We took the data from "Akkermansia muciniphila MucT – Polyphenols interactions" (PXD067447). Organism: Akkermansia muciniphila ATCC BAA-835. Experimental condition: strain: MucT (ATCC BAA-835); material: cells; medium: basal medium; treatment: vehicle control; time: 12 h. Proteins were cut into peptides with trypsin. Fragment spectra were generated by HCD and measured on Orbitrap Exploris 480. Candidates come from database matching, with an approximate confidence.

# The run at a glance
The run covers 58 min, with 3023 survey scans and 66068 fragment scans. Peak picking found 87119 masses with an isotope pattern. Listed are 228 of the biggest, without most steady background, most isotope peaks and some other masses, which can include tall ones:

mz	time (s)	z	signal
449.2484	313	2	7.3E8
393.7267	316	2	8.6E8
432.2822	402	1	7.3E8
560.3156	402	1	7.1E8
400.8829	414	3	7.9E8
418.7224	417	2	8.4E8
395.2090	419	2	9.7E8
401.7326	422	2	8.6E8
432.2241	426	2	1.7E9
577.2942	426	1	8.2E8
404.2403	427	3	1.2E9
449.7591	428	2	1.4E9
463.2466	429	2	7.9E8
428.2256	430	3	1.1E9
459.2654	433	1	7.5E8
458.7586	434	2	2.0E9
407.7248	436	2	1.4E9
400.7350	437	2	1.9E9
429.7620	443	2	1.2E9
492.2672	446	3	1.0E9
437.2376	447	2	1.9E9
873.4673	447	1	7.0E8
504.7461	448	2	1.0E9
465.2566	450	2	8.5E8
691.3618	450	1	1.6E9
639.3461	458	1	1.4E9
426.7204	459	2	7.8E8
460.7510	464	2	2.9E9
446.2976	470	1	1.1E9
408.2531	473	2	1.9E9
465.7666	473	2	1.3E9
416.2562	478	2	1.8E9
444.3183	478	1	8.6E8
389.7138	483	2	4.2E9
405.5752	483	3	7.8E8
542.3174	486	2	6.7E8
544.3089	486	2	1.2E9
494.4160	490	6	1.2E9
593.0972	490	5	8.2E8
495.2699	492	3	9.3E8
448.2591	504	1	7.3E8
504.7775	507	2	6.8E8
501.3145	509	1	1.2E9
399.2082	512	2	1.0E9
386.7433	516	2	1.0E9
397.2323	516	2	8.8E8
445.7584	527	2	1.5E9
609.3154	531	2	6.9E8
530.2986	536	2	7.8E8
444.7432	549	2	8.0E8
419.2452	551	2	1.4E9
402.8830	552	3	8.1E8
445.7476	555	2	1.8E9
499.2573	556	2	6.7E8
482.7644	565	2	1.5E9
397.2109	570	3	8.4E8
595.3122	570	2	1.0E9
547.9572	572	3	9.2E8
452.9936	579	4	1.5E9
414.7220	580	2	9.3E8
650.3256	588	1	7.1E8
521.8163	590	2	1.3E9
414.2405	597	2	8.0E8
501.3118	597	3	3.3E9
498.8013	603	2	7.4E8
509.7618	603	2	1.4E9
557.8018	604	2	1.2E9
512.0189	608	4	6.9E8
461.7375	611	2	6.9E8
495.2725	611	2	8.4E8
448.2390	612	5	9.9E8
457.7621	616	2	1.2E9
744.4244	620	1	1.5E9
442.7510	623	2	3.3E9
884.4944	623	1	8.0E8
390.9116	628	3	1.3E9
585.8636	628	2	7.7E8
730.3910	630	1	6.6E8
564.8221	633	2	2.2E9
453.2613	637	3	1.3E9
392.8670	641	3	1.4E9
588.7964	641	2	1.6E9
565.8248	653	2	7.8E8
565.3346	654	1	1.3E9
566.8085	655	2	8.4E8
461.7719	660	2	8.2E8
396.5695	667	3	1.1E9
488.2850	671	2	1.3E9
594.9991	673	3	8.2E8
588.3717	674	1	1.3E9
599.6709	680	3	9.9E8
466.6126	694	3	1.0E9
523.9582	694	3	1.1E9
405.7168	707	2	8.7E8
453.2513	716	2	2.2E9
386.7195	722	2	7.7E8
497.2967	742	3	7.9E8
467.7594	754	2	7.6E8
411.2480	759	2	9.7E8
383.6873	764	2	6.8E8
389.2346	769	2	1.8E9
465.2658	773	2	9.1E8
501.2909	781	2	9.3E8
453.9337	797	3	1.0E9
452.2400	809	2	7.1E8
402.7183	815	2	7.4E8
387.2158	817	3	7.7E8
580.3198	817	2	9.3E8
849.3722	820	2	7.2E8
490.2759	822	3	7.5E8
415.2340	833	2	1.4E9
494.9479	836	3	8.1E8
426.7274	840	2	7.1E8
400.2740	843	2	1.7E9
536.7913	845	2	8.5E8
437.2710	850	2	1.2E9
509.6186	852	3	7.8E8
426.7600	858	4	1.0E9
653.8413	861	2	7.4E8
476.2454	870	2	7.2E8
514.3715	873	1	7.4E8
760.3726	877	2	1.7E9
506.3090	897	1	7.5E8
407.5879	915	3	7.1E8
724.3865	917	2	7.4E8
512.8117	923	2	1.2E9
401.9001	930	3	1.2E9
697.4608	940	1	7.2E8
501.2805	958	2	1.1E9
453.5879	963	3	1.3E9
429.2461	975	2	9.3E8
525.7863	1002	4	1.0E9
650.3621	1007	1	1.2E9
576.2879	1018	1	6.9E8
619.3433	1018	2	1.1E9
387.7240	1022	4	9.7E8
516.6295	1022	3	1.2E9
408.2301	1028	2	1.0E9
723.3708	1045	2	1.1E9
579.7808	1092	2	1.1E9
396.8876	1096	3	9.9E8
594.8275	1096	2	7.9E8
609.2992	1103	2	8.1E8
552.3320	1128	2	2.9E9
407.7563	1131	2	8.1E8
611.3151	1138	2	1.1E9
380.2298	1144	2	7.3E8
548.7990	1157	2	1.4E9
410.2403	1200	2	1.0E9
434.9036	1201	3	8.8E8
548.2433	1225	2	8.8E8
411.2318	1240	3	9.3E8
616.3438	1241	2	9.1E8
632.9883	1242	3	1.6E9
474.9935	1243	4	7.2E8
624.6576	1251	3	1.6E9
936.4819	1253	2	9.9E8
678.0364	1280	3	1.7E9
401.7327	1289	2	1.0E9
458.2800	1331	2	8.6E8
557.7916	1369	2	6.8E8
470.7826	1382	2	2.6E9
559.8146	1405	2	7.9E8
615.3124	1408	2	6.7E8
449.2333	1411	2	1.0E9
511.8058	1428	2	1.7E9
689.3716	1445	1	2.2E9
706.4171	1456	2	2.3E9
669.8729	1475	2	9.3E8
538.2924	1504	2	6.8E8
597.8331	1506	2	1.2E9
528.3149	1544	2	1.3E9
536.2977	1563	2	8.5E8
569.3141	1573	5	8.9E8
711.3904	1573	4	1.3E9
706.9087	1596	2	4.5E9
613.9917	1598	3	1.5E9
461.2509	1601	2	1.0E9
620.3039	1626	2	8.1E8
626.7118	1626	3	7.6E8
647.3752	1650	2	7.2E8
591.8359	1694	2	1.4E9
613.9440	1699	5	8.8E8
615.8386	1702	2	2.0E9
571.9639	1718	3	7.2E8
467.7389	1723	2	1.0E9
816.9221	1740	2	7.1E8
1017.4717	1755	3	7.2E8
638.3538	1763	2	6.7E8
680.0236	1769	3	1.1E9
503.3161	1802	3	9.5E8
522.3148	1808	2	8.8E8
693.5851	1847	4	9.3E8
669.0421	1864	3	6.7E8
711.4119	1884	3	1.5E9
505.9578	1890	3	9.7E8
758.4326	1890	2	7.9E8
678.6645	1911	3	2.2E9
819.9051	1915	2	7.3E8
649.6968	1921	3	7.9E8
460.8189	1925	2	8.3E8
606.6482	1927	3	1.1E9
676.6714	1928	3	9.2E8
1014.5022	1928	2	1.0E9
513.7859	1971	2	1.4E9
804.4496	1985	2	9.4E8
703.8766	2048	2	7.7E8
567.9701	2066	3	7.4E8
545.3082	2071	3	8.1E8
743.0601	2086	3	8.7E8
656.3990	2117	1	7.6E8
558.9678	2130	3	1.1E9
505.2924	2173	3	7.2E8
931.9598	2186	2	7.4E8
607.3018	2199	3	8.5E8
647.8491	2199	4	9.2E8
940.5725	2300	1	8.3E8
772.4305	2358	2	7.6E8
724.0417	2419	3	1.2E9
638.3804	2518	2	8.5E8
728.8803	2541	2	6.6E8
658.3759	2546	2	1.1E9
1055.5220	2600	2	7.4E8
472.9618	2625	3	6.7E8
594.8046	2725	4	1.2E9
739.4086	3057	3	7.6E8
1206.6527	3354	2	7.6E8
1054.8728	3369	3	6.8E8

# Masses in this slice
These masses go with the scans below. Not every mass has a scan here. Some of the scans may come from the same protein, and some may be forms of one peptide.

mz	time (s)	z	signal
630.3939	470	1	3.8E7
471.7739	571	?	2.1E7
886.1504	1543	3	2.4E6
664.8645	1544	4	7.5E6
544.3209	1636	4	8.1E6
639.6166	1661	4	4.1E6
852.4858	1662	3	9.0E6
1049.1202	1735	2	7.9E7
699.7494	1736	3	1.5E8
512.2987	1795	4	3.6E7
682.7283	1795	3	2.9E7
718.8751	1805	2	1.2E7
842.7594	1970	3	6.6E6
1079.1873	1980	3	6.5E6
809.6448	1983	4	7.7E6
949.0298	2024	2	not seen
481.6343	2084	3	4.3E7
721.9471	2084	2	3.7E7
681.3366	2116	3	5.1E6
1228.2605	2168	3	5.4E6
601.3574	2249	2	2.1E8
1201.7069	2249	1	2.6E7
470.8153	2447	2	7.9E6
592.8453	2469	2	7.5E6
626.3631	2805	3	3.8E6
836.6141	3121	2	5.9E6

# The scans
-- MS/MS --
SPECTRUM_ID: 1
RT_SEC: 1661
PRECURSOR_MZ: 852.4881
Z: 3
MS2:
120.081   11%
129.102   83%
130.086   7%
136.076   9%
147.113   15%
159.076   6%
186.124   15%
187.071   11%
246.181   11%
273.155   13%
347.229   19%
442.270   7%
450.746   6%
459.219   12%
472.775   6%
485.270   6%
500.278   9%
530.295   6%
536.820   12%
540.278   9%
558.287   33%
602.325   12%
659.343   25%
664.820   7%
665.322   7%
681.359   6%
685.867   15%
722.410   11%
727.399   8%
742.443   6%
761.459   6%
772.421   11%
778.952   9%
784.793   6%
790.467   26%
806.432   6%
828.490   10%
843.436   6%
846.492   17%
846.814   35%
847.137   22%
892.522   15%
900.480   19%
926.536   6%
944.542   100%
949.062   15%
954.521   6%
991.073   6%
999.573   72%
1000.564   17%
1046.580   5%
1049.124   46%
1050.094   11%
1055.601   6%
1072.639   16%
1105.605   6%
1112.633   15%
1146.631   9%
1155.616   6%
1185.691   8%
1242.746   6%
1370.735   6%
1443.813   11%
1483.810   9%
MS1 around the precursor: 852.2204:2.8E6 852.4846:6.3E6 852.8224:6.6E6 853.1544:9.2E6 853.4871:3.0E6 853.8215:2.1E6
Best hit: GESGKVTLQVISNGLKPAQTTVTVK (very strong, 99%)
From: Glycoside hydrolase family 2 sugar binding (Amuc_0290, B2UMS6)
Fragment matches:
- 147.113: y1
- 246.181: y2
- 347.229: y3
- 944.542: y9
- 472.775: y9 2+
- 1072.639: y10
- 536.820: y10 2+
- 1242.746: y12
- 1443.813: y14
- 722.410: y14 2+
- 778.952: y15 2+
- 828.490: y16 2+
- 892.522: y17 2+
- 949.062: y18 2+
- 999.573: y19 2+
- 1049.124: y20 2+
- 790.467: y23 3+
- 187.071: b2
- 459.219: b5
- 558.287: b6
- 659.343: b7
- 772.421: b8
- 900.480: b9
- 450.746: b9 2+
- 500.278: b10 2+
- 1112.633: b11
- 1370.735: b14
- 685.867: b14 2+
- 1483.810: b15
- 954.521: b19 2+
- 129.102: y1-H2O
- 130.086: y1-NH3
- 926.536: y9-H2O
- 1055.601: y10-NH3
- 991.073: y19-NH3 2+
- 540.278: b6-H2O
- 1046.580: b21-H2O 2+
- 1146.631: b23-H2O 2+
- 159.076: a2
- 530.295: a6
- 846.492: precursor-H2O 3+
- 846.814: precursor-NH3 3+
- 186.124: internal GK
- 273.155: internal SGK
- 442.270: internal VTLQ

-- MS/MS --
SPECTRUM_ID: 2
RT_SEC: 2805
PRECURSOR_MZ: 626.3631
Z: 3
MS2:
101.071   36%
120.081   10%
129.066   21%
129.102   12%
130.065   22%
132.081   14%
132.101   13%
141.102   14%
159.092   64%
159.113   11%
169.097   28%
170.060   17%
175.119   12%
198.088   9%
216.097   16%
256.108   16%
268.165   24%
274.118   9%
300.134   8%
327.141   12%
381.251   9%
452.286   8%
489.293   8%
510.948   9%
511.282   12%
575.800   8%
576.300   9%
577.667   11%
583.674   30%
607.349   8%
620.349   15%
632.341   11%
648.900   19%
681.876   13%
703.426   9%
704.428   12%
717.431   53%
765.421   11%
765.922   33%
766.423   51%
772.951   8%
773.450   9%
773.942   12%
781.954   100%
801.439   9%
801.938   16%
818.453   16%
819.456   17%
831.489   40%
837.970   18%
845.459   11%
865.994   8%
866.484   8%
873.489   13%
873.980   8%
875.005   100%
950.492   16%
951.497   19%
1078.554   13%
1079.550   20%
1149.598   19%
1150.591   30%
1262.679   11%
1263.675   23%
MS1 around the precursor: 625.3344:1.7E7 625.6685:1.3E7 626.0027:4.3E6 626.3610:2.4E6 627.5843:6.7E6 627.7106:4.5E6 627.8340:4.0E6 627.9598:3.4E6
Best hit: GASVEHAERLIRLLEAL (strong, 90%)
From: NAD(P)H dehydrogenase (Quinone) (Amuc_1809, B2UN16)
Fragment matches:
- 132.101: y1
- 648.900: y11 2+
- 717.431: y12 2+
- 781.954: y13 2+
- 831.489: y14 2+
- 875.005: y15 2+
- 583.674: y15 3+
- 607.349: y16 3+
- 129.066: b2
- 216.097: b3
- 773.450: b14 2+
- 837.970: b15 2+
- 873.489: b16 2+
- 772.951: y13-H2O 2+
- 865.994: y15-H2O 2+
- 866.484: y15-NH3 2+
- 198.088: b3-H2O
- 101.071: a2
- 620.349: precursor-H2O 3+

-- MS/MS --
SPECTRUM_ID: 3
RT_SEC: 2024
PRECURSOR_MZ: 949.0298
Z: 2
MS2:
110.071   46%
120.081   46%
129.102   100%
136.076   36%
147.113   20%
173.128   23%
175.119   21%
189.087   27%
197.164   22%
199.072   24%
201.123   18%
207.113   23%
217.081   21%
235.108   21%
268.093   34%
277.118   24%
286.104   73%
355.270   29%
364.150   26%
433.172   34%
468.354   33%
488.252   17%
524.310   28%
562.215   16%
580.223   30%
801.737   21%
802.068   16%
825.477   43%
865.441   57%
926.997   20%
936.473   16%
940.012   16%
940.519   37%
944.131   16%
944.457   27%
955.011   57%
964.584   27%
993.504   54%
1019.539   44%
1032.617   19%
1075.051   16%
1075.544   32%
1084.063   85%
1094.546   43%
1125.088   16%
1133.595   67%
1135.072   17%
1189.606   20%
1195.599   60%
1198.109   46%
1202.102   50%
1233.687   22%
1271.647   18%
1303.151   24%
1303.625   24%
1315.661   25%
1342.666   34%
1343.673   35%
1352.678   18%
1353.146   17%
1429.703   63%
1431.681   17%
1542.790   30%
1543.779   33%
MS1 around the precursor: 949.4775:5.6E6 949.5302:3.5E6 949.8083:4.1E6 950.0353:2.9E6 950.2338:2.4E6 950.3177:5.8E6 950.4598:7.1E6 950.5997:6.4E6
Best hit: KLILSFTTGAPETLYSR (very strong, 99%)
From: NAD(P)H dehydrogenase (Quinone) (Amuc_1809, B2UN16)
Fragment matches:
- 175.119: y1
- 865.441: y7
- 936.473: y8
- 993.504: y9
- 1094.546: y10
- 1195.599: y11
- 1342.666: y12
- 1429.703: y13
- 1542.790: y14
- 355.270: b3
- 468.354: b4
- 1032.617: b10
- 488.252: y9-H2O 2+
- 940.012: precursor-H2O 2+
- 940.519: precursor-NH3 2+
- 120.081: Imm-F
- 136.076: Imm-Y
- 1343.673: y12 iso1
Further peaks fit a co-eluting peptide: DTSFEVEEGSDFRIPGDAKQIYTLK (3+, m/z 949.14): y1 147.113, b2 217.081, y4 524.310, b5 580.223, y8 964.584, y11 1233.687

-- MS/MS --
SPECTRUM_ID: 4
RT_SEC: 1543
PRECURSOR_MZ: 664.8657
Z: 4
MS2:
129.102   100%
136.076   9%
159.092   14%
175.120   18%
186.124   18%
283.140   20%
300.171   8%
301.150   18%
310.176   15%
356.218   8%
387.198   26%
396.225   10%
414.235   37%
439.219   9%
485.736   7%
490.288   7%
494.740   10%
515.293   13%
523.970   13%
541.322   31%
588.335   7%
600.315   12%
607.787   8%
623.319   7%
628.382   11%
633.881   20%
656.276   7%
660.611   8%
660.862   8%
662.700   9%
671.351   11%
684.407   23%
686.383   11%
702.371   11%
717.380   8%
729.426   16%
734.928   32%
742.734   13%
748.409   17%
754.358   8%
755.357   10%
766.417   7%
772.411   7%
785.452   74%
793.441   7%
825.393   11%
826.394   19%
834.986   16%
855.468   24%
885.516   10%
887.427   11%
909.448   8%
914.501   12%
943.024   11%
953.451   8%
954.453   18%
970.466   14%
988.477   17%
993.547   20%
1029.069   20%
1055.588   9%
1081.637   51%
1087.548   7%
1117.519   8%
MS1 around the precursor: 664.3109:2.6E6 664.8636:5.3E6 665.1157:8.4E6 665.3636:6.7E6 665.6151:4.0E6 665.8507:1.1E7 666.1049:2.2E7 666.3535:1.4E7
Best hit: DGKIWATDTVTTTGKPAALTLKPDR (very strong, 99%)
From: Glycoside hydrolase family 2 sugar binding (Amuc_0290, B2UMS6)
Fragment matches:
- 175.120: y1
- 387.198: y3
- 515.293: y4
- 628.382: y5
- 729.426: y6
- 1081.637: y10
- 541.322: y10 2+
- 633.881: y12 2+
- 684.407: y13 2+
- 734.928: y14 2+
- 490.288: y14 3+
- 785.452: y15 2+
- 523.970: y15 3+
- 834.986: y16 2+
- 885.516: y17 2+
- 943.024: y18 2+
- 993.547: y19 2+
- 662.700: y19 3+
- 1029.069: y20 2+
- 686.383: y20 3+
- 748.409: y21 3+
- 301.150: b3
- 414.235: b4
- 600.315: b5
- 671.351: b6
- 887.427: b8
- 988.477: b9
- 494.740: b9 2+
- 1087.548: b10
- 283.140: b3-H2O
- 396.225: b4-H2O
- 970.466: b9-H2O
- 485.736: b9-H2O 2+
- 660.611: precursor-NH3 4+
- 186.124: internal GK
- 300.171: internal IW
- 159.092: Imm-W
- 660.862: precursor-NH3 4+ iso1

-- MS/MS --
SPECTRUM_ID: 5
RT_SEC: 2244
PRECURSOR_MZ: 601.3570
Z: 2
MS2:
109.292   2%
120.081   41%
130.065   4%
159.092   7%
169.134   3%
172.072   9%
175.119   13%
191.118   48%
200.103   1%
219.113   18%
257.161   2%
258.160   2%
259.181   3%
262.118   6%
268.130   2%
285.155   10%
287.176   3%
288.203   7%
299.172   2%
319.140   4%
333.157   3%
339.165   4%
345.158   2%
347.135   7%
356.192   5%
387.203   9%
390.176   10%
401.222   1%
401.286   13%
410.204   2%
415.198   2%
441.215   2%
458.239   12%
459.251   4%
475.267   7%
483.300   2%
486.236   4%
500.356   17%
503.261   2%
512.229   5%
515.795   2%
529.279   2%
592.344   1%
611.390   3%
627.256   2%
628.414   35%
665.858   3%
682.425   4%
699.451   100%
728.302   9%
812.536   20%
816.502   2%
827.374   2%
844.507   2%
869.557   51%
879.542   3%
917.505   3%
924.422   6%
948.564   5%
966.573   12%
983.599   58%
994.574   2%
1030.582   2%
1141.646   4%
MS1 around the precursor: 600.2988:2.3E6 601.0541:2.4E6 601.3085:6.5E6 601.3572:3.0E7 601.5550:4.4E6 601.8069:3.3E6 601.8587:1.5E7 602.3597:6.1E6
Best hit: AFNGLAQVILR (very strong, 99%)
From: Glycoside hydrolase family 2 sugar binding (Amuc_0290, B2UMS6)
Fragment matches:
- 175.119: y1
- 288.203: y2
- 401.286: y3
- 500.356: y4
- 628.414: y5
- 699.451: y6
- 812.536: y7
- 869.557: y8
- 983.599: y9
- 219.113: b2
- 333.157: b3
- 390.176: b4
- 503.261: b5
- 611.390: y5-NH3
- 682.425: y6-NH3
- 966.573: y9-NH3
- 486.236: b5-NH3
- 191.118: a2
- 475.267: a5
- 172.072: internal NG
- 200.103: internal AQ
- 262.118: internal FN
- 285.155: internal NGL
- 299.172: internal AQV
- 319.140: internal FNG
- 356.192: internal NGLA
- 120.081: Imm-F

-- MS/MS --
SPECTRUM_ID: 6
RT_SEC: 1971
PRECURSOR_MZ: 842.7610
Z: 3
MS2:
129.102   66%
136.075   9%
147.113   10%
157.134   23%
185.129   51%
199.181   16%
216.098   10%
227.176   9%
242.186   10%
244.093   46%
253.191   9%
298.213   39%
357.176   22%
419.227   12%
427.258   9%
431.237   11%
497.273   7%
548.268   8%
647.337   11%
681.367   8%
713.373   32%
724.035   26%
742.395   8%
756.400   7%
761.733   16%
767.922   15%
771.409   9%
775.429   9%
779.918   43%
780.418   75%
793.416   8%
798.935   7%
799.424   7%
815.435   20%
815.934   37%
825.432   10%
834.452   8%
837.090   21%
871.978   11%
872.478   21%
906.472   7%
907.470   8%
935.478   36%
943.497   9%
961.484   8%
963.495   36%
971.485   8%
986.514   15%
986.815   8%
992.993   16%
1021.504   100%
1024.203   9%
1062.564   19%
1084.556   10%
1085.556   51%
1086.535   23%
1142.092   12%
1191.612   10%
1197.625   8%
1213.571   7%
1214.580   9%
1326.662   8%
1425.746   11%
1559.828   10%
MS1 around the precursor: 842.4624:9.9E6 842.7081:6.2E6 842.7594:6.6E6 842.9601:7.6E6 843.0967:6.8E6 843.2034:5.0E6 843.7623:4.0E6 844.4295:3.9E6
Best hit: NEIKGDGYDLSYVTVAVRDAQGR (strong, 90%)
From: Glycoside hydrolase family 2 sugar binding (Amuc_0290, B2UMS6)
Fragment matches:
- 431.237: y4
- 872.478: y8
- 767.922: y14 2+
- 825.432: y15 2+
- 935.478: y17 2+
- 992.993: y18 2+
- 1021.504: y19 2+
- 1085.556: y20 2+
- 724.035: y20 3+
- 1142.092: y21 2+
- 761.733: y21 3+
- 244.093: b2
- 357.176: b3
- 216.098: a2
- 837.090: precursor-NH3 3+
- 136.075: Imm-Y
Further peaks fit a co-eluting peptide: IALIEYKDGEKSYILAPTGLQVGMKVESGQK (4+, m/z 842.20): y1 147.113, b2 185.129, b3 298.213, y4 419.227, y5 548.268, y6 647.337, y7 775.429, y8 906.472, y9 963.495, y10 1062.564

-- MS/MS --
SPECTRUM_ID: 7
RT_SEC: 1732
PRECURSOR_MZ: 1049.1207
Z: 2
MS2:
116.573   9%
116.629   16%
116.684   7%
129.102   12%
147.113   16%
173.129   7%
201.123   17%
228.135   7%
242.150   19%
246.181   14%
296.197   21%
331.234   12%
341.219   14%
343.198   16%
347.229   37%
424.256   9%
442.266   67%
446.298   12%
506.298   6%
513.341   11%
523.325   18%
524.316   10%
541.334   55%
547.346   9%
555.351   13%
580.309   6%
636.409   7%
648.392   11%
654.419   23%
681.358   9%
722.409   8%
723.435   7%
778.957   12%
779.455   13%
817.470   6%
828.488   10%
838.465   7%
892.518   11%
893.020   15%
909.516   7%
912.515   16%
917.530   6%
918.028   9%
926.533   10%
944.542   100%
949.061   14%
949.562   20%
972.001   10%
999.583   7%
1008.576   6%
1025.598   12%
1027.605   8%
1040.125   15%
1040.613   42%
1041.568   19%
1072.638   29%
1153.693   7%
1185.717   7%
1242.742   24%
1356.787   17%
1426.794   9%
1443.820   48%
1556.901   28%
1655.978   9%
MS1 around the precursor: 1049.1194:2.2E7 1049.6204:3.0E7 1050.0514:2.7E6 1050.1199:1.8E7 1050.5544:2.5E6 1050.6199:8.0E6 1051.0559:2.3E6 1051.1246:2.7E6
Relative to scan 1, this peptide measures about 458.22 Da lighter. Shared peaks include scan 1's y12, y14, y14 2+, y15 2+, y16 2+, y17 2+, y18 2+ and y19 2+. Moved by the same mass: that scan's b7 to 201.123 (b2 here), b9 to 442.266 (b4 here), b11 to 654.419 (b6 here), b14 to 912.515 (b9 here), b15 to 1025.598 (b10 here).
Best hit: VTLQVISNGLKPAQTTVTVK (very strong, 99%)
From: Glycoside hydrolase family 2 sugar binding (Amuc_0290, B2UMS6)
Fragment matches:
- 147.113: y1
- 246.181: y2
- 347.229: y3
- 446.298: y4
- 547.346: y5
- 648.392: y6
- 944.542: y9
- 1072.638: y10
- 1185.717: y11
- 1242.742: y12
- 1356.787: y13
- 1443.820: y14
- 722.409: y14 2+
- 1556.901: y15
- 778.957: y15 2+
- 1655.978: y16
- 828.488: y16 2+
- 892.518: y17 2+
- 949.061: y18 2+
- 999.583: y19 2+
- 201.123: b2
- 442.266: b4
- 541.334: b5
- 654.419: b6
- 912.515: b9
- 1025.598: b10
- 1153.693: b11
- 926.533: b18 2+
- 129.102: y1-H2O
- 1426.794: y14-NH3
- 296.197: b3-H2O
- 424.256: b4-H2O
- 523.325: b5-H2O
- 636.409: b6-H2O
- 723.435: b7-H2O
- 838.465: b8-NH3
- 1008.576: b10-NH3
- 817.470: b16-H2O 2+
- 917.530: b18-H2O 2+
- 173.129: a2
- 513.341: a5
- 1040.613: precursor-NH3 2+
- 228.135: internal QV
- 242.150: internal LQ
- 341.219: internal LQV
- 343.198: internal TLQ
- 779.455: y15 2+ iso1
- 893.020: y17 2+ iso1
- 918.028: b18-H2O 2+ iso1
- 949.562: y18 2+ iso1

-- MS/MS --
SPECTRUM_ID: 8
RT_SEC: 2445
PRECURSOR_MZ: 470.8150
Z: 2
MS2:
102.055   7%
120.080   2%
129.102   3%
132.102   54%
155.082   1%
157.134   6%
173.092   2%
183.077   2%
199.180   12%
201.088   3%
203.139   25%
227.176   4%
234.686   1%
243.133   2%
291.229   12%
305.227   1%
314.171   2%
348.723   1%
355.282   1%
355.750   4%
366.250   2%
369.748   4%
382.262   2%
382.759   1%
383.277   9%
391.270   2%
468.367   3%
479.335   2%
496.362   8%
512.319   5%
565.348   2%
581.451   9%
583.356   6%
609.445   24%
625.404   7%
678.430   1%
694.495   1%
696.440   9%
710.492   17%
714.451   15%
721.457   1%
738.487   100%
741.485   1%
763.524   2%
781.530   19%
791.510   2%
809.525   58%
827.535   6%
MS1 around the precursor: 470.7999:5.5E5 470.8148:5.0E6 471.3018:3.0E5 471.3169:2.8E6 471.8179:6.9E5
Relative to scan 2, the neutral mass is about 936.45 Da lighter. Recurring here: scan 2's y1. Shifted by that mass, divided by the ion's charge: that scan's b14 2+ to 305.227 (b5 2+ here), b15 2+ to 369.748 (b6 2+ here).
Best hit: LIRLLEAL (very strong, 99%)
From: NAD(P)H dehydrogenase (Quinone) (Amuc_1809, B2UN16)
Fragment matches:
- 132.102: y1
- 203.139: y2
- 714.451: y6
- 827.535: y7
- 227.176: b2
- 383.277: b3
- 496.362: b4
- 609.445: b5
- 305.227: b5 2+
- 738.487: b6
- 369.748: b6 2+
- 809.525: b7
- 314.171: y3-H2O
- 696.440: y6-H2O
- 348.723: y6-H2O 2+
- 366.250: b3-NH3
- 479.335: b4-NH3
- 721.457: b6-NH3
- 791.510: b7-H2O
- 199.180: a2
- 355.282: a3
- 468.367: a4
- 581.451: a5
- 710.492: a6
- 781.530: a7
- 173.092: internal EA-CO
- 183.077: internal EA-H2O
- 201.088: internal EA
- 243.133: internal LE
- 512.319: internal RLLE
- 102.055: Imm-E

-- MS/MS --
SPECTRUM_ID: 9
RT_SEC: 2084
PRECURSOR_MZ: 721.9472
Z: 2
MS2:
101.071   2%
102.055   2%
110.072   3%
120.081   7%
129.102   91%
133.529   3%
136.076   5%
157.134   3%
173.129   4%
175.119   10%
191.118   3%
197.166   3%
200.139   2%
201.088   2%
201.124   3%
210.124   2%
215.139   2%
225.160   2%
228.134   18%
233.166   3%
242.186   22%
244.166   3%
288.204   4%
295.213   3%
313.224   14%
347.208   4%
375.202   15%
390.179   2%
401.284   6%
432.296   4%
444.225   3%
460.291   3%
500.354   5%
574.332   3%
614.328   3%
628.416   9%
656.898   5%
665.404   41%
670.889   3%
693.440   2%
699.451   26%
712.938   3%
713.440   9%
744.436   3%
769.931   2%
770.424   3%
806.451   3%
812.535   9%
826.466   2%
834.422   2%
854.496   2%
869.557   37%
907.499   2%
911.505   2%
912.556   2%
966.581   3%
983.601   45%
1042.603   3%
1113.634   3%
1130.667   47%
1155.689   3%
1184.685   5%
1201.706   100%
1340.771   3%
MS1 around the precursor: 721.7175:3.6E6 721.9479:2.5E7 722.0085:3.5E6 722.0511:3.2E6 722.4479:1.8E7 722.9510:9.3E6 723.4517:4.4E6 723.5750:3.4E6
Relative to scan 5, this peptide measures about 241.18 Da heavier. Recurring here: scan 5's y2, y3, y4, y5, y6, y7, y8 and y9. Moved by the same mass: scan 5's b2 to 460.291 (b4 here), b3 to 574.332 (b5 here), b5 to 744.436 (b7 here).
Best hit: IKAFNGLAQVILR (very strong, 99%)
From: Glycoside hydrolase family 2 sugar binding (Amuc_0290, B2UMS6)
Fragment matches:
- 175.119: y1
- 288.204: y2
- 401.284: y3
- 500.354: y4
- 628.416: y5
- 699.451: y6
- 812.535: y7
- 869.557: y8
- 983.601: y9
- 1130.667: y10
- 1201.706: y11
- 665.404: y12 2+
- 242.186: b2
- 313.224: b3
- 460.291: b4
- 574.332: b5
- 744.436: b7
- 1042.603: b10
- 1155.689: b11
- 966.581: y9-NH3
- 1113.634: y10-NH3
- 1184.685: y11-NH3
- 225.160: b2-NH3
- 295.213: b3-H2O
- 614.328: b6-NH3
- 432.296: a4
- 712.938: precursor-H2O 2+
- 200.139: internal KA
- 228.134: internal QV
- 347.208: internal KAF
- 390.179: internal AFNG
- 101.071: Imm-Q
- 120.081: Imm-F

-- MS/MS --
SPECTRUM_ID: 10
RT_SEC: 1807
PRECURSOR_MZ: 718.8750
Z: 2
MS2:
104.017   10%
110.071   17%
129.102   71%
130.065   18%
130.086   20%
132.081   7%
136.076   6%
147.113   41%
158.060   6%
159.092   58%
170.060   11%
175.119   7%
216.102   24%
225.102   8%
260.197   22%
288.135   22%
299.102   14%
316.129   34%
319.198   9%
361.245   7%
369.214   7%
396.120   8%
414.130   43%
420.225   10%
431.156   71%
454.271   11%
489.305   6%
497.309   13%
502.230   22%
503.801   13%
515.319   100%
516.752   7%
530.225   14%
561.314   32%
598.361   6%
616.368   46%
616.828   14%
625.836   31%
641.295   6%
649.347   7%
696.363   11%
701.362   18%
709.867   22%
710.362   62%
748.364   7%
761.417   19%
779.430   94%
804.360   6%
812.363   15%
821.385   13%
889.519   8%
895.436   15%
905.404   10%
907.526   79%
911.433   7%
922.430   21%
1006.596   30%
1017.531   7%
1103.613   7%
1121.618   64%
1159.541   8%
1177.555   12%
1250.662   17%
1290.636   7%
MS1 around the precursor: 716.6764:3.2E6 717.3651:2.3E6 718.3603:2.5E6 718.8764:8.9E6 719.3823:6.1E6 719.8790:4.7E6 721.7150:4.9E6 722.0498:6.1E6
Best hit: WEDVKYTPGTLK (very strong, 99%)
From: Glycoside hydrolase family 2 sugar binding (Amuc_0290, B2UMS6)
Fragment matches:
- 147.113: y1
- 260.197: y2
- 361.245: y3
- 515.319: y5
- 616.368: y6
- 779.430: y7
- 907.526: y8
- 454.271: y8 2+
- 1006.596: y9
- 503.801: y9 2+
- 1121.618: y10
- 561.314: y10 2+
- 1250.662: y11
- 625.836: y11 2+
- 316.129: b2
- 431.156: b3
- 530.225: b4
- 821.385: b6
- 922.430: b7
- 1177.555: b10
- 1290.636: b11
- 129.102: y1-H2O
- 130.086: y1-NH3
- 497.309: y5-H2O
- 598.361: y6-H2O
- 761.417: y7-H2O
- 889.519: y8-H2O
- 1103.613: y10-H2O
- 616.828: y11-H2O 2+
- 641.295: b5-NH3
- 804.360: b6-NH3
- 905.404: b7-NH3
- 1159.541: b10-H2O
- 288.135: a2
- 502.230: a4
- 709.867: precursor-H2O 2+
- 710.362: precursor-NH3 2+
- 369.214: internal PGTL
- 136.076: Imm-Y
- 159.092: Imm-W

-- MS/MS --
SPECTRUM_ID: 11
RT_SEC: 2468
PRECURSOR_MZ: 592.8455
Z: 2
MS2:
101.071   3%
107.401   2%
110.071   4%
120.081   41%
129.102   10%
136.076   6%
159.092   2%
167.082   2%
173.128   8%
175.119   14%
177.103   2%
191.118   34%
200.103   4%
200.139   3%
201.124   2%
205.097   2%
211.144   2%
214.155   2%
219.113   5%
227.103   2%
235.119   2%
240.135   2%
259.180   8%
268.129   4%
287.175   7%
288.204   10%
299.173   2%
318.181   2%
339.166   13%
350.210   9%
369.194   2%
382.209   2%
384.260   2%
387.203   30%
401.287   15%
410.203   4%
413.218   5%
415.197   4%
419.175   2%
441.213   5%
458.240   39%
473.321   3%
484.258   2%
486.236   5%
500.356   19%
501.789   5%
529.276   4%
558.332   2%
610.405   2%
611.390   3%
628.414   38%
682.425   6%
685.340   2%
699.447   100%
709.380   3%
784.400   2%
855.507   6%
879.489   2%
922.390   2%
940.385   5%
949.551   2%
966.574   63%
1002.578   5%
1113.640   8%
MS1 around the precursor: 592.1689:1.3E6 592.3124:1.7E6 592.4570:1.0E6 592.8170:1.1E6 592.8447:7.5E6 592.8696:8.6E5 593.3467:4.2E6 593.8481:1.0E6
Against scan 5, the neutral mass is about 17.02 Da lighter. The peaks in common include that scan's b2, y1, y2, y3, y4, y5 and y6. Shifted by that mass: scan 5's b5 to 486.236, y9 to 966.574.
Best hit: AFN[Ammonia-loss]GLAQVILR (moderate, 70%)
From: Glycoside hydrolase family 2 sugar binding (Amuc_0290, B2UMS6), if the peptide is right
Fragment matches:
- 175.119: y1
- 288.204: y2
- 401.287: y3
- 500.356: y4
- 628.414: y5
- 699.447: y6
- 966.574: y9
- 1113.640: y10
- 219.113: b2
- 486.236: b5
- 784.400: b8
- 384.260: y3-NH3
- 611.390: y5-NH3
- 682.425: y6-NH3
- 949.551: y9-NH3
- 191.118: a2
- 458.240: a5
- 200.103: internal AQ
- 268.129: internal N[Ammonia-loss]GL
- 299.173: internal AQV
- 339.166: internal N[Ammonia-loss]GLA
- 415.197: internal FN[Ammonia-loss]GL
- 101.071: Imm-Q
- 120.081: Imm-F

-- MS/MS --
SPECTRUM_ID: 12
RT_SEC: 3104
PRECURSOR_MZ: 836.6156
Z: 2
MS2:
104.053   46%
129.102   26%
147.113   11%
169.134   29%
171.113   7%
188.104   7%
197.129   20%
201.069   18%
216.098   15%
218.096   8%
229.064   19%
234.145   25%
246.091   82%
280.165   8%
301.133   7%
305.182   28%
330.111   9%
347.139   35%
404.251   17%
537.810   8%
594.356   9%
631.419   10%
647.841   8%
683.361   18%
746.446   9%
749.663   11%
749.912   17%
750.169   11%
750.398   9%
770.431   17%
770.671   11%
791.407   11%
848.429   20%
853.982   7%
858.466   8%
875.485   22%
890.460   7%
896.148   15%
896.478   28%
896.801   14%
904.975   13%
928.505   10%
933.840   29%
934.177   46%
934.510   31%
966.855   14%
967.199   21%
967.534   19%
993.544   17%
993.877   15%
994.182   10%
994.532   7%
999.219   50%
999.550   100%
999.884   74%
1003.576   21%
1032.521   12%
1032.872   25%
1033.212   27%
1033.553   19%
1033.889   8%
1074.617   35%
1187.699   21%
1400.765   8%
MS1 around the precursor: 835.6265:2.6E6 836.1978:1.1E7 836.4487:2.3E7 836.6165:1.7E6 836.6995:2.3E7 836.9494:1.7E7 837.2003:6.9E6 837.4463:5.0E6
Best hit: no confident match
Several fragments fit a peptide of similar m/z: MNTPVLNDNLRAATEALCNLLAKEDKVVASK (4+, m/z 836.20): y1 147.113, y2 234.145, b2 246.091, y3 305.182, b3 347.139, y4 404.251, y8 875.485, y9 1003.576, y10 1074.617, y11 1187.699

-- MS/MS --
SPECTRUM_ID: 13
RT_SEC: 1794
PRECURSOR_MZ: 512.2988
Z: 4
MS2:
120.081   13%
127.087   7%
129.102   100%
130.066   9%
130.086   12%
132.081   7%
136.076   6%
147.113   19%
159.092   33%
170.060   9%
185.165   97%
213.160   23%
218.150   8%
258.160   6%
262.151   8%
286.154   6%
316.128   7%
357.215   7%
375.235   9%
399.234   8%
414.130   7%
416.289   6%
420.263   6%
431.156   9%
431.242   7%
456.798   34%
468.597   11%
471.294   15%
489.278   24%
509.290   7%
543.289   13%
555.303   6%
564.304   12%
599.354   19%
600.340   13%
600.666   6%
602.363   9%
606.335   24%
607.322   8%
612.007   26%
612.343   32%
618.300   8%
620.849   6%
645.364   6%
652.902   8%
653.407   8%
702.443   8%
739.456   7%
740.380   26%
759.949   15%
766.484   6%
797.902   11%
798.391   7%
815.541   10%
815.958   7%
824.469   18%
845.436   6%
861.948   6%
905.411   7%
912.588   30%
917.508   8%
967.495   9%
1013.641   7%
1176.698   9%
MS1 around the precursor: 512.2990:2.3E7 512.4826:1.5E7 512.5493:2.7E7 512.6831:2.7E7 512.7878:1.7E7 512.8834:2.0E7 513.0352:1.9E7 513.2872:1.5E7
Best hit: LVWEDVKYTPGTLKVVAK (very strong, 99%)
From: Glycoside hydrolase family 2 sugar binding (Amuc_0290, B2UMS6)
Fragment matches:
- 147.113: y1
- 218.150: y2
- 416.289: y4
- 815.541: y8
- 912.588: y9
- 456.798: y9 2+
- 1013.641: y10
- 1176.698: y11
- 652.902: y12 2+
- 702.443: y13 2+
- 759.949: y14 2+
- 824.469: y15 2+
- 917.508: y16 2+
- 612.007: y16 3+
- 213.160: b2
- 399.234: b3
- 129.102: y1-H2O
- 130.086: y1-NH3
- 607.322: b10-H2O 2+
- 185.165: a2
- 258.160: internal VW-CO
- 286.154: internal VW
- 316.128: internal WE
- 431.156: internal WED
- 136.076: Imm-Y
- 159.092: Imm-W
- 612.343: y16 3+ iso1
- 653.407: y12 2+ iso1

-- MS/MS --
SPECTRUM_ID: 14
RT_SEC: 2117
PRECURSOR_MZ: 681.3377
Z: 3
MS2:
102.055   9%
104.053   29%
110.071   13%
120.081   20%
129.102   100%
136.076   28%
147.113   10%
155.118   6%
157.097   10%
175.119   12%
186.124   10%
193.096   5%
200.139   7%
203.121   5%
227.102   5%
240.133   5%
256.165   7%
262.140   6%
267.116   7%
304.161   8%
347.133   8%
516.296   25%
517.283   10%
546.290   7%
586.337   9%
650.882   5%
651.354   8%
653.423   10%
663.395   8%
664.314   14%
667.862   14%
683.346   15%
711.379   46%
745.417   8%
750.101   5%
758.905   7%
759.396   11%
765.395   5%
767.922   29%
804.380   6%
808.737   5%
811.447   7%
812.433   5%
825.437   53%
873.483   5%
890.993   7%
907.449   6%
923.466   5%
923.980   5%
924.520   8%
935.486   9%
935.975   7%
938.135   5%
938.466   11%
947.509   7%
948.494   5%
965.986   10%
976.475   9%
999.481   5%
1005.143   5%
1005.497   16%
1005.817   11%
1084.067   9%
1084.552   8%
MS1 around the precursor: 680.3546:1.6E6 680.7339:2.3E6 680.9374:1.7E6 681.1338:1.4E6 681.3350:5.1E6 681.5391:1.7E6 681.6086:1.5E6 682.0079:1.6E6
Compared with scan 6, the neutral mass is about 484.27 Da lighter. The peaks in common include that scan's y14 2+, y15 2+ and y17 2+.
Best hit: GDGYDLSYVTVAVRDAQGR (strong, 90%)
From: Glycoside hydrolase family 2 sugar binding (Amuc_0290, B2UMS6)
Fragment matches:
- 175.119: y1
- 586.337: y11 2+
- 667.862: y12 2+
- 711.379: y13 2+
- 767.922: y14 2+
- 825.437: y15 2+
- 935.486: y17 2+
- 136.076: Imm-Y

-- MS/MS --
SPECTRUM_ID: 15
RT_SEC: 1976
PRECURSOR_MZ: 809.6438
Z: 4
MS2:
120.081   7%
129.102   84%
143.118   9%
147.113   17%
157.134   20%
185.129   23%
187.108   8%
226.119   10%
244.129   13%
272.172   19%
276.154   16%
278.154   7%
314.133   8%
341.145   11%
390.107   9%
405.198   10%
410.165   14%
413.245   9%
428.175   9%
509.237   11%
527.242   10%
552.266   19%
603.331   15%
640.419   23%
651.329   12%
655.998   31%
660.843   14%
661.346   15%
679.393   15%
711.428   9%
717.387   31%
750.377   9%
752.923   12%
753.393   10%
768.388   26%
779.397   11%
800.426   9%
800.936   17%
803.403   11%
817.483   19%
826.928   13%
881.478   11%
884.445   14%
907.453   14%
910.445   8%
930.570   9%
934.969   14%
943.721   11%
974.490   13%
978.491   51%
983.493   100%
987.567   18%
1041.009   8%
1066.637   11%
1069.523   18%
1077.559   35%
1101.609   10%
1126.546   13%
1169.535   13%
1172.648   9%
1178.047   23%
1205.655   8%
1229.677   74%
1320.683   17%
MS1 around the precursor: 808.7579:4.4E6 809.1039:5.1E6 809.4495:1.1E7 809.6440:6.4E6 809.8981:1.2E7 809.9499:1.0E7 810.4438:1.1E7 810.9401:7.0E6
Best hit: VSGPADIAGICNGDPTDFTTMANPENKKIMK (very strong, 99%)
From: Glycoside hydrolase family 2 sugar binding (Amuc_0290, B2UMS6)
Fragment matches:
- 147.113: y1
- 278.154: y2
- 987.567: y8
- 1101.609: y9
- 1172.648: y10
- 753.393: y13 2+
- 826.928: y14 2+
- 884.445: y15 2+
- 934.969: y16 2+
- 983.493: y17 2+
- 655.998: y17 3+
- 1041.009: y18 2+
- 1069.523: y19 2+
- 1126.546: y20 2+
- 1178.047: y21 2+
- 187.108: b2
- 244.129: b3
- 527.242: b6
- 768.388: b9
- 881.478: b10
- 129.102: y1-H2O
- 974.490: y17-H2O 2+
- 1169.535: y21-NH3 2+
- 226.119: b3-H2O
- 509.237: b6-H2O
- 750.377: b9-H2O
- 314.133: internal DPT
- 341.145: internal NPE
- 390.107: internal CNGD
- 120.081: Imm-F
Further peaks fit a co-eluting peptide: AIIDKVAQQVFEEK (2+, m/z 809.45): b2 185.129, y2 276.154, y3 405.198, y4 552.266, y6 779.397, y7 907.453, y8 978.491, y9 1077.559, y10 1205.655, y11 1320.683

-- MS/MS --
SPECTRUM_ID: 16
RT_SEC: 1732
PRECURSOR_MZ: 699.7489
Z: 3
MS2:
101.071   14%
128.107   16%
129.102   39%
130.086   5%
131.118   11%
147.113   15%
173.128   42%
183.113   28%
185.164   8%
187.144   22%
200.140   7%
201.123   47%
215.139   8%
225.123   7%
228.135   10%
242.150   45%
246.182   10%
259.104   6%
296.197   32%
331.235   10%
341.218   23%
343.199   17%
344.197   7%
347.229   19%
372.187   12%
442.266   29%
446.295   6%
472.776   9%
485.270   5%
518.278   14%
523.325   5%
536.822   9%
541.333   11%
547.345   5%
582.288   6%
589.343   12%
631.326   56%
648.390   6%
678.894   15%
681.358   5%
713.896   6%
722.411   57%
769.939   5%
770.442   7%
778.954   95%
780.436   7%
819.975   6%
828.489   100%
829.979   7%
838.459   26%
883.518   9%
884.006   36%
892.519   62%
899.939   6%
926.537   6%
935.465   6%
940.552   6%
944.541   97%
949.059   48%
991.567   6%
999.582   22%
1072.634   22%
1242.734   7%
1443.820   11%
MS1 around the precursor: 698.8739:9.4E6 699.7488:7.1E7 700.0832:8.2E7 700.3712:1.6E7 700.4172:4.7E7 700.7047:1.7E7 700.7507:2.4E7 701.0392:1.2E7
Same neutral mass as scan 7, at another charge and at about the same time. Recurring here: that scan's y12, y14, y14 2+, y15 2+, y16 2+, y17 2+, y18 2+ and y19 2+.
Best hit: VTLQVISNGLKPAQTTVTVK (very strong, 99%)
From: Glycoside hydrolase family 2 sugar binding (Amuc_0290, B2UMS6)
Fragment matches:
- 147.113: y1
- 246.182: y2
- 347.229: y3
- 446.295: y4
- 547.345: y5
- 648.390: y6
- 944.541: y9
- 472.776: y9 2+
- 1072.634: y10
- 536.822: y10 2+
- 1242.734: y12
- 678.894: y13 2+
- 1443.820: y14
- 722.411: y14 2+
- 778.954: y15 2+
- 828.489: y16 2+
- 892.519: y17 2+
- 949.059: y18 2+
- 999.582: y19 2+
- 201.123: b2
- 442.266: b4
- 541.333: b5
- 926.537: b18 2+
- 129.102: y1-H2O
- 130.086: y1-NH3
- 215.139: y4-NH3 2+
- 713.896: y14-NH3 2+
- 770.442: y15-NH3 2+
- 819.975: y16-NH3 2+
- 883.518: y17-H2O 2+
- 884.006: y17-NH3 2+
- 940.552: y18-NH3 2+
- 183.113: b2-H2O
- 296.197: b3-H2O
- 523.325: b5-H2O
- 838.459: b8-NH3
- 173.128: a2
- 200.140: internal QV-CO
- 228.135: internal QV
- 242.150: internal LQ
- 259.104: internal SNG
- 341.218: internal LQV
- 343.199: internal TLQ
- 372.187: internal ISNG
- 101.071: Imm-Q

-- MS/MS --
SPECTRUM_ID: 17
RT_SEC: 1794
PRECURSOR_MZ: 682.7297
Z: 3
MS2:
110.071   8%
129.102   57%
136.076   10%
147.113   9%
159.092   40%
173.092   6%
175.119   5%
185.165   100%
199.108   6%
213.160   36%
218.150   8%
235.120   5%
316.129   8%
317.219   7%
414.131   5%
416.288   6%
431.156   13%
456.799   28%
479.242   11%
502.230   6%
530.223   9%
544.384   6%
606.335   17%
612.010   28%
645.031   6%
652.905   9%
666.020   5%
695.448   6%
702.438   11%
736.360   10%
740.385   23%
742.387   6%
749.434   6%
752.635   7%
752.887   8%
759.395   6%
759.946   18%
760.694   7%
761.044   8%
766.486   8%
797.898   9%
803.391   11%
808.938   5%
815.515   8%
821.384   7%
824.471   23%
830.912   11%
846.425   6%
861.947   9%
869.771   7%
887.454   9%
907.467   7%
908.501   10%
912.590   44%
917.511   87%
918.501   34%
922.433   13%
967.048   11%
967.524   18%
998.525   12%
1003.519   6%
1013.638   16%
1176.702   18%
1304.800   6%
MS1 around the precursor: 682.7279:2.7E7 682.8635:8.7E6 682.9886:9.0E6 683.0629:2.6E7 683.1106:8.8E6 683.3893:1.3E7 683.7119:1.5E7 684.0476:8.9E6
Same neutral mass as scan 13, in a different charge state and at about the same time. Shared peaks include that scan's y10, y11, y12 2+, y13 2+, y14 2+, y15 2+, y16 2+ and y16 3+.
Best hit: LVWEDVKYTPGTLKVVAK (very strong, 99%)
From: Glycoside hydrolase family 2 sugar binding (Amuc_0290, B2UMS6)
Fragment matches:
- 147.113: y1
- 218.150: y2
- 317.219: y3
- 416.288: y4
- 544.384: y5
- 912.590: y9
- 456.799: y9 2+
- 1013.638: y10
- 1176.702: y11
- 1304.800: y12
- 652.905: y12 2+
- 702.438: y13 2+
- 759.946: y14 2+
- 824.471: y15 2+
- 917.511: y16 2+
- 612.010: y16 3+
- 967.048: y17 2+
- 645.031: y17 3+
- 213.160: b2
- 129.102: y1-H2O
- 908.501: y16-H2O 2+
- 185.165: a2
- 199.108: internal TP
- 316.129: internal WE
- 431.156: internal WED
- 530.223: internal VWED
- 136.076: Imm-Y
- 159.092: Imm-W

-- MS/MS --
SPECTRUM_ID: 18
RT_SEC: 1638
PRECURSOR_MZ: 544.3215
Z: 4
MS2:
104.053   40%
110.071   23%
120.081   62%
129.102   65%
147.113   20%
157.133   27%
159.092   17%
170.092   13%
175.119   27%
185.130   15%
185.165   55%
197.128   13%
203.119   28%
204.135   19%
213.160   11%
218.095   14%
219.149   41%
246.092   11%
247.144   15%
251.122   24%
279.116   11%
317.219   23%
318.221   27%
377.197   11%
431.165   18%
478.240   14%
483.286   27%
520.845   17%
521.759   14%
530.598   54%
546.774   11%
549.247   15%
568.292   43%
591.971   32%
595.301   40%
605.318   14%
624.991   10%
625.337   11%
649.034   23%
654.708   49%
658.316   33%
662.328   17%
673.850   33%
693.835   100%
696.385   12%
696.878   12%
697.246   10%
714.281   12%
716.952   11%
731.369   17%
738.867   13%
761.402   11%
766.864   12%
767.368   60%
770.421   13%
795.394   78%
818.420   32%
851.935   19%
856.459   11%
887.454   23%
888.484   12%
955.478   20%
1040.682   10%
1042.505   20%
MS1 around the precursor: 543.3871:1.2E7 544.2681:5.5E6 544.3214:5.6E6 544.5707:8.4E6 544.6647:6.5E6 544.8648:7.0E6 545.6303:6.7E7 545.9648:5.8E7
Against scan 17, the neutral mass is about 128.09 Da heavier. Shared peaks include that scan's b2 and y1. Moved by the same mass, divided by the ion's charge: scan 17's y9 to 1040.682 (y10 here), y9 2+ to 520.845 (y10 2+ here), y12 2+ to 716.952 (y13 2+ here), y16 3+ to 654.708 (y17 3+ here).
Best hit: LVWEDVKYTPGTLKVVAKK (weak, 60%)
From: Glycoside hydrolase family 2 sugar binding (Amuc_0290, B2UMS6), if the peptide is right
Fragment matches:
- 147.113: y1
- 1040.682: y10
- 520.845: y10 2+
- 716.952: y13 2+
- 654.708: y17 3+
- 213.160: b2
- 129.102: y1-H2O
- 185.165: a2
- 159.092: Imm-W

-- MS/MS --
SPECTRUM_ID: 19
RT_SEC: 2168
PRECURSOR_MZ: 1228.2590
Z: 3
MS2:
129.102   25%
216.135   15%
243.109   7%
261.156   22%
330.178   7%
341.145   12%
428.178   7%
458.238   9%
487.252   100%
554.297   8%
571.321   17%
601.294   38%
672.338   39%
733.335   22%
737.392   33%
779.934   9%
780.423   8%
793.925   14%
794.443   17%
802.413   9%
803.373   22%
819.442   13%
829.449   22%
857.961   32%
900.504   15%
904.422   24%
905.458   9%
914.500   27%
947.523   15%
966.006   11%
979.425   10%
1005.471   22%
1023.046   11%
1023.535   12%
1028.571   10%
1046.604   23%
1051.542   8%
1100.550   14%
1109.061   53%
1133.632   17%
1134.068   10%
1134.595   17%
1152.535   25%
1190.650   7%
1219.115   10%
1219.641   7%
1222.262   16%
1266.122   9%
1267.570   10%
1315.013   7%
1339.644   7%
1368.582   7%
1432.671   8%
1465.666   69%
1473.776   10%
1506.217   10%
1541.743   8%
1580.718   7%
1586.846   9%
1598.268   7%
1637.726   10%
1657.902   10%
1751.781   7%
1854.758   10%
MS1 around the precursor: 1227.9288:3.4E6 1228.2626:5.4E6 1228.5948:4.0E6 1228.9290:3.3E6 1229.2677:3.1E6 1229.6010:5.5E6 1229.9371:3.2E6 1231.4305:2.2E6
Best hit: SKNQLTFKVSGPADIAGICNGDPTDFTTMANPENK at M+1 (strong, 90%)
From: Glycoside hydrolase family 2 sugar binding (Amuc_0290, B2UMS6)
Fragment matches:
- 261.156: y2
- 487.252: y4
- 601.294: y5
- 672.338: y6
- 803.373: y7
- 904.422: y8
- 1005.471: y9
- 1152.535: y10
- 1267.570: y11
- 1465.666: y13
- 733.335: y13 2+
- 1580.718: y14
- 1637.726: y15
- 1751.781: y16
- 1854.758: y17
- 216.135: b2
- 330.178: b3
- 458.238: b4
- 571.321: b5
- 819.442: b7
- 947.523: b8
- 1046.604: b9
- 1133.632: b10
- 1190.650: b11
- 1473.776: b14
- 737.392: b14 2+
- 1586.846: b15
- 793.925: b15 2+
- 1657.902: b16
- 829.449: b16 2+
- 857.961: b17 2+
- 914.500: b18 2+
- 966.006: b19 2+
- 1023.046: b20 2+
- 1051.542: b21 2+
- 1109.061: b22 2+
- 1598.268: b31 2+
- 129.102: y1-H2O
- 554.297: b5-NH3
- 802.413: b7-NH3
- 1100.550: b22-NH3 2+
- 1222.262: precursor-NH3 3+
- 243.109: internal NQ
- 341.145: internal NPE

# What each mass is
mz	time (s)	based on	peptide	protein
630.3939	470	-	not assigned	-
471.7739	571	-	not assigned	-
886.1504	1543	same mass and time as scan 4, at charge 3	DGKIWATDTVTTTGKPAALTLKPDR	Glycoside hydrolase family 2 sugar binding (B2UMS6)
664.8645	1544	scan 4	DGKIWATDTVTTTGKPAALTLKPDR	Glycoside hydrolase family 2 sugar binding (B2UMS6)
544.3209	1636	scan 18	LVWEDVKYTPGTLKVVAKK (uncertain)	Glycoside hydrolase family 2 sugar binding (B2UMS6), if the peptide is right
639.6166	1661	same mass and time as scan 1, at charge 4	GESGKVTLQVISNGLKPAQTTVTVK	Glycoside hydrolase family 2 sugar binding (B2UMS6)
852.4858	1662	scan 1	GESGKVTLQVISNGLKPAQTTVTVK	Glycoside hydrolase family 2 sugar binding (B2UMS6)
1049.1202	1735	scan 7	VTLQVISNGLKPAQTTVTVK	Glycoside hydrolase family 2 sugar binding (B2UMS6)
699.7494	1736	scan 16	VTLQVISNGLKPAQTTVTVK	Glycoside hydrolase family 2 sugar binding (B2UMS6)
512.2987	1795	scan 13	LVWEDVKYTPGTLKVVAK	Glycoside hydrolase family 2 sugar binding (B2UMS6)
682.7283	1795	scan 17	LVWEDVKYTPGTLKVVAK	Glycoside hydrolase family 2 sugar binding (B2UMS6)
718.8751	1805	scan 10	WEDVKYTPGTLK	Glycoside hydrolase family 2 sugar binding (B2UMS6)
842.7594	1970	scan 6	NEIKGDGYDLSYVTVAVRDAQGR	Glycoside hydrolase family 2 sugar binding (B2UMS6)
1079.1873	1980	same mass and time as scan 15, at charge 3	VSGPADIAGICNGDPTDFTTMANPENKKIMK	Glycoside hydrolase family 2 sugar binding (B2UMS6)
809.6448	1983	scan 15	VSGPADIAGICNGDPTDFTTMANPENKKIMK	Glycoside hydrolase family 2 sugar binding (B2UMS6)
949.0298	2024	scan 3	KLILSFTTGAPETLYSR	NAD(P)H dehydrogenase (Quinone) (B2UN16)
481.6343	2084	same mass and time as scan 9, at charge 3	IKAFNGLAQVILR	Glycoside hydrolase family 2 sugar binding (B2UMS6)
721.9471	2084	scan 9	IKAFNGLAQVILR	Glycoside hydrolase family 2 sugar binding (B2UMS6)
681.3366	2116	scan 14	GDGYDLSYVTVAVRDAQGR	Glycoside hydrolase family 2 sugar binding (B2UMS6)
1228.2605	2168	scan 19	SKNQLTFKVSGPADIAGICNGDPTDFTTMANPENK at M+1	Glycoside hydrolase family 2 sugar binding (B2UMS6)
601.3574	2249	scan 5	AFNGLAQVILR	Glycoside hydrolase family 2 sugar binding (B2UMS6)
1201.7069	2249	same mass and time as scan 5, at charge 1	AFNGLAQVILR	Glycoside hydrolase family 2 sugar binding (B2UMS6)
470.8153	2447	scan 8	LIRLLEAL	NAD(P)H dehydrogenase (Quinone) (B2UN16)
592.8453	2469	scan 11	AFN[Ammonia-loss]GLAQVILR (uncertain)	Glycoside hydrolase family 2 sugar binding (B2UMS6), if the peptide is right
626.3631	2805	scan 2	GASVEHAERLIRLLEAL	NAD(P)H dehydrogenase (Quinone) (B2UN16)
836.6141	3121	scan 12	not assigned	-

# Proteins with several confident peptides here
- Scans 1, 4, 5, 6, 7, 9, 10, 13, 14, 15, 16, 17 and 19: 11 peptides of Glycoside hydrolase family 2 sugar binding (Amuc_0290, B2UMS6). These scans cover residues 836-853, 855-902, 907-958 and 962-986 of its 986 residues. Scans 11 and 18 may belong here too.
- Scans 2, 3 and 8: 3 peptides of NAD(P)H dehydrogenase (Quinone) (Amuc_1809, B2UN16). These scans cover residues 102-118 and 169-185 of its 185 residues.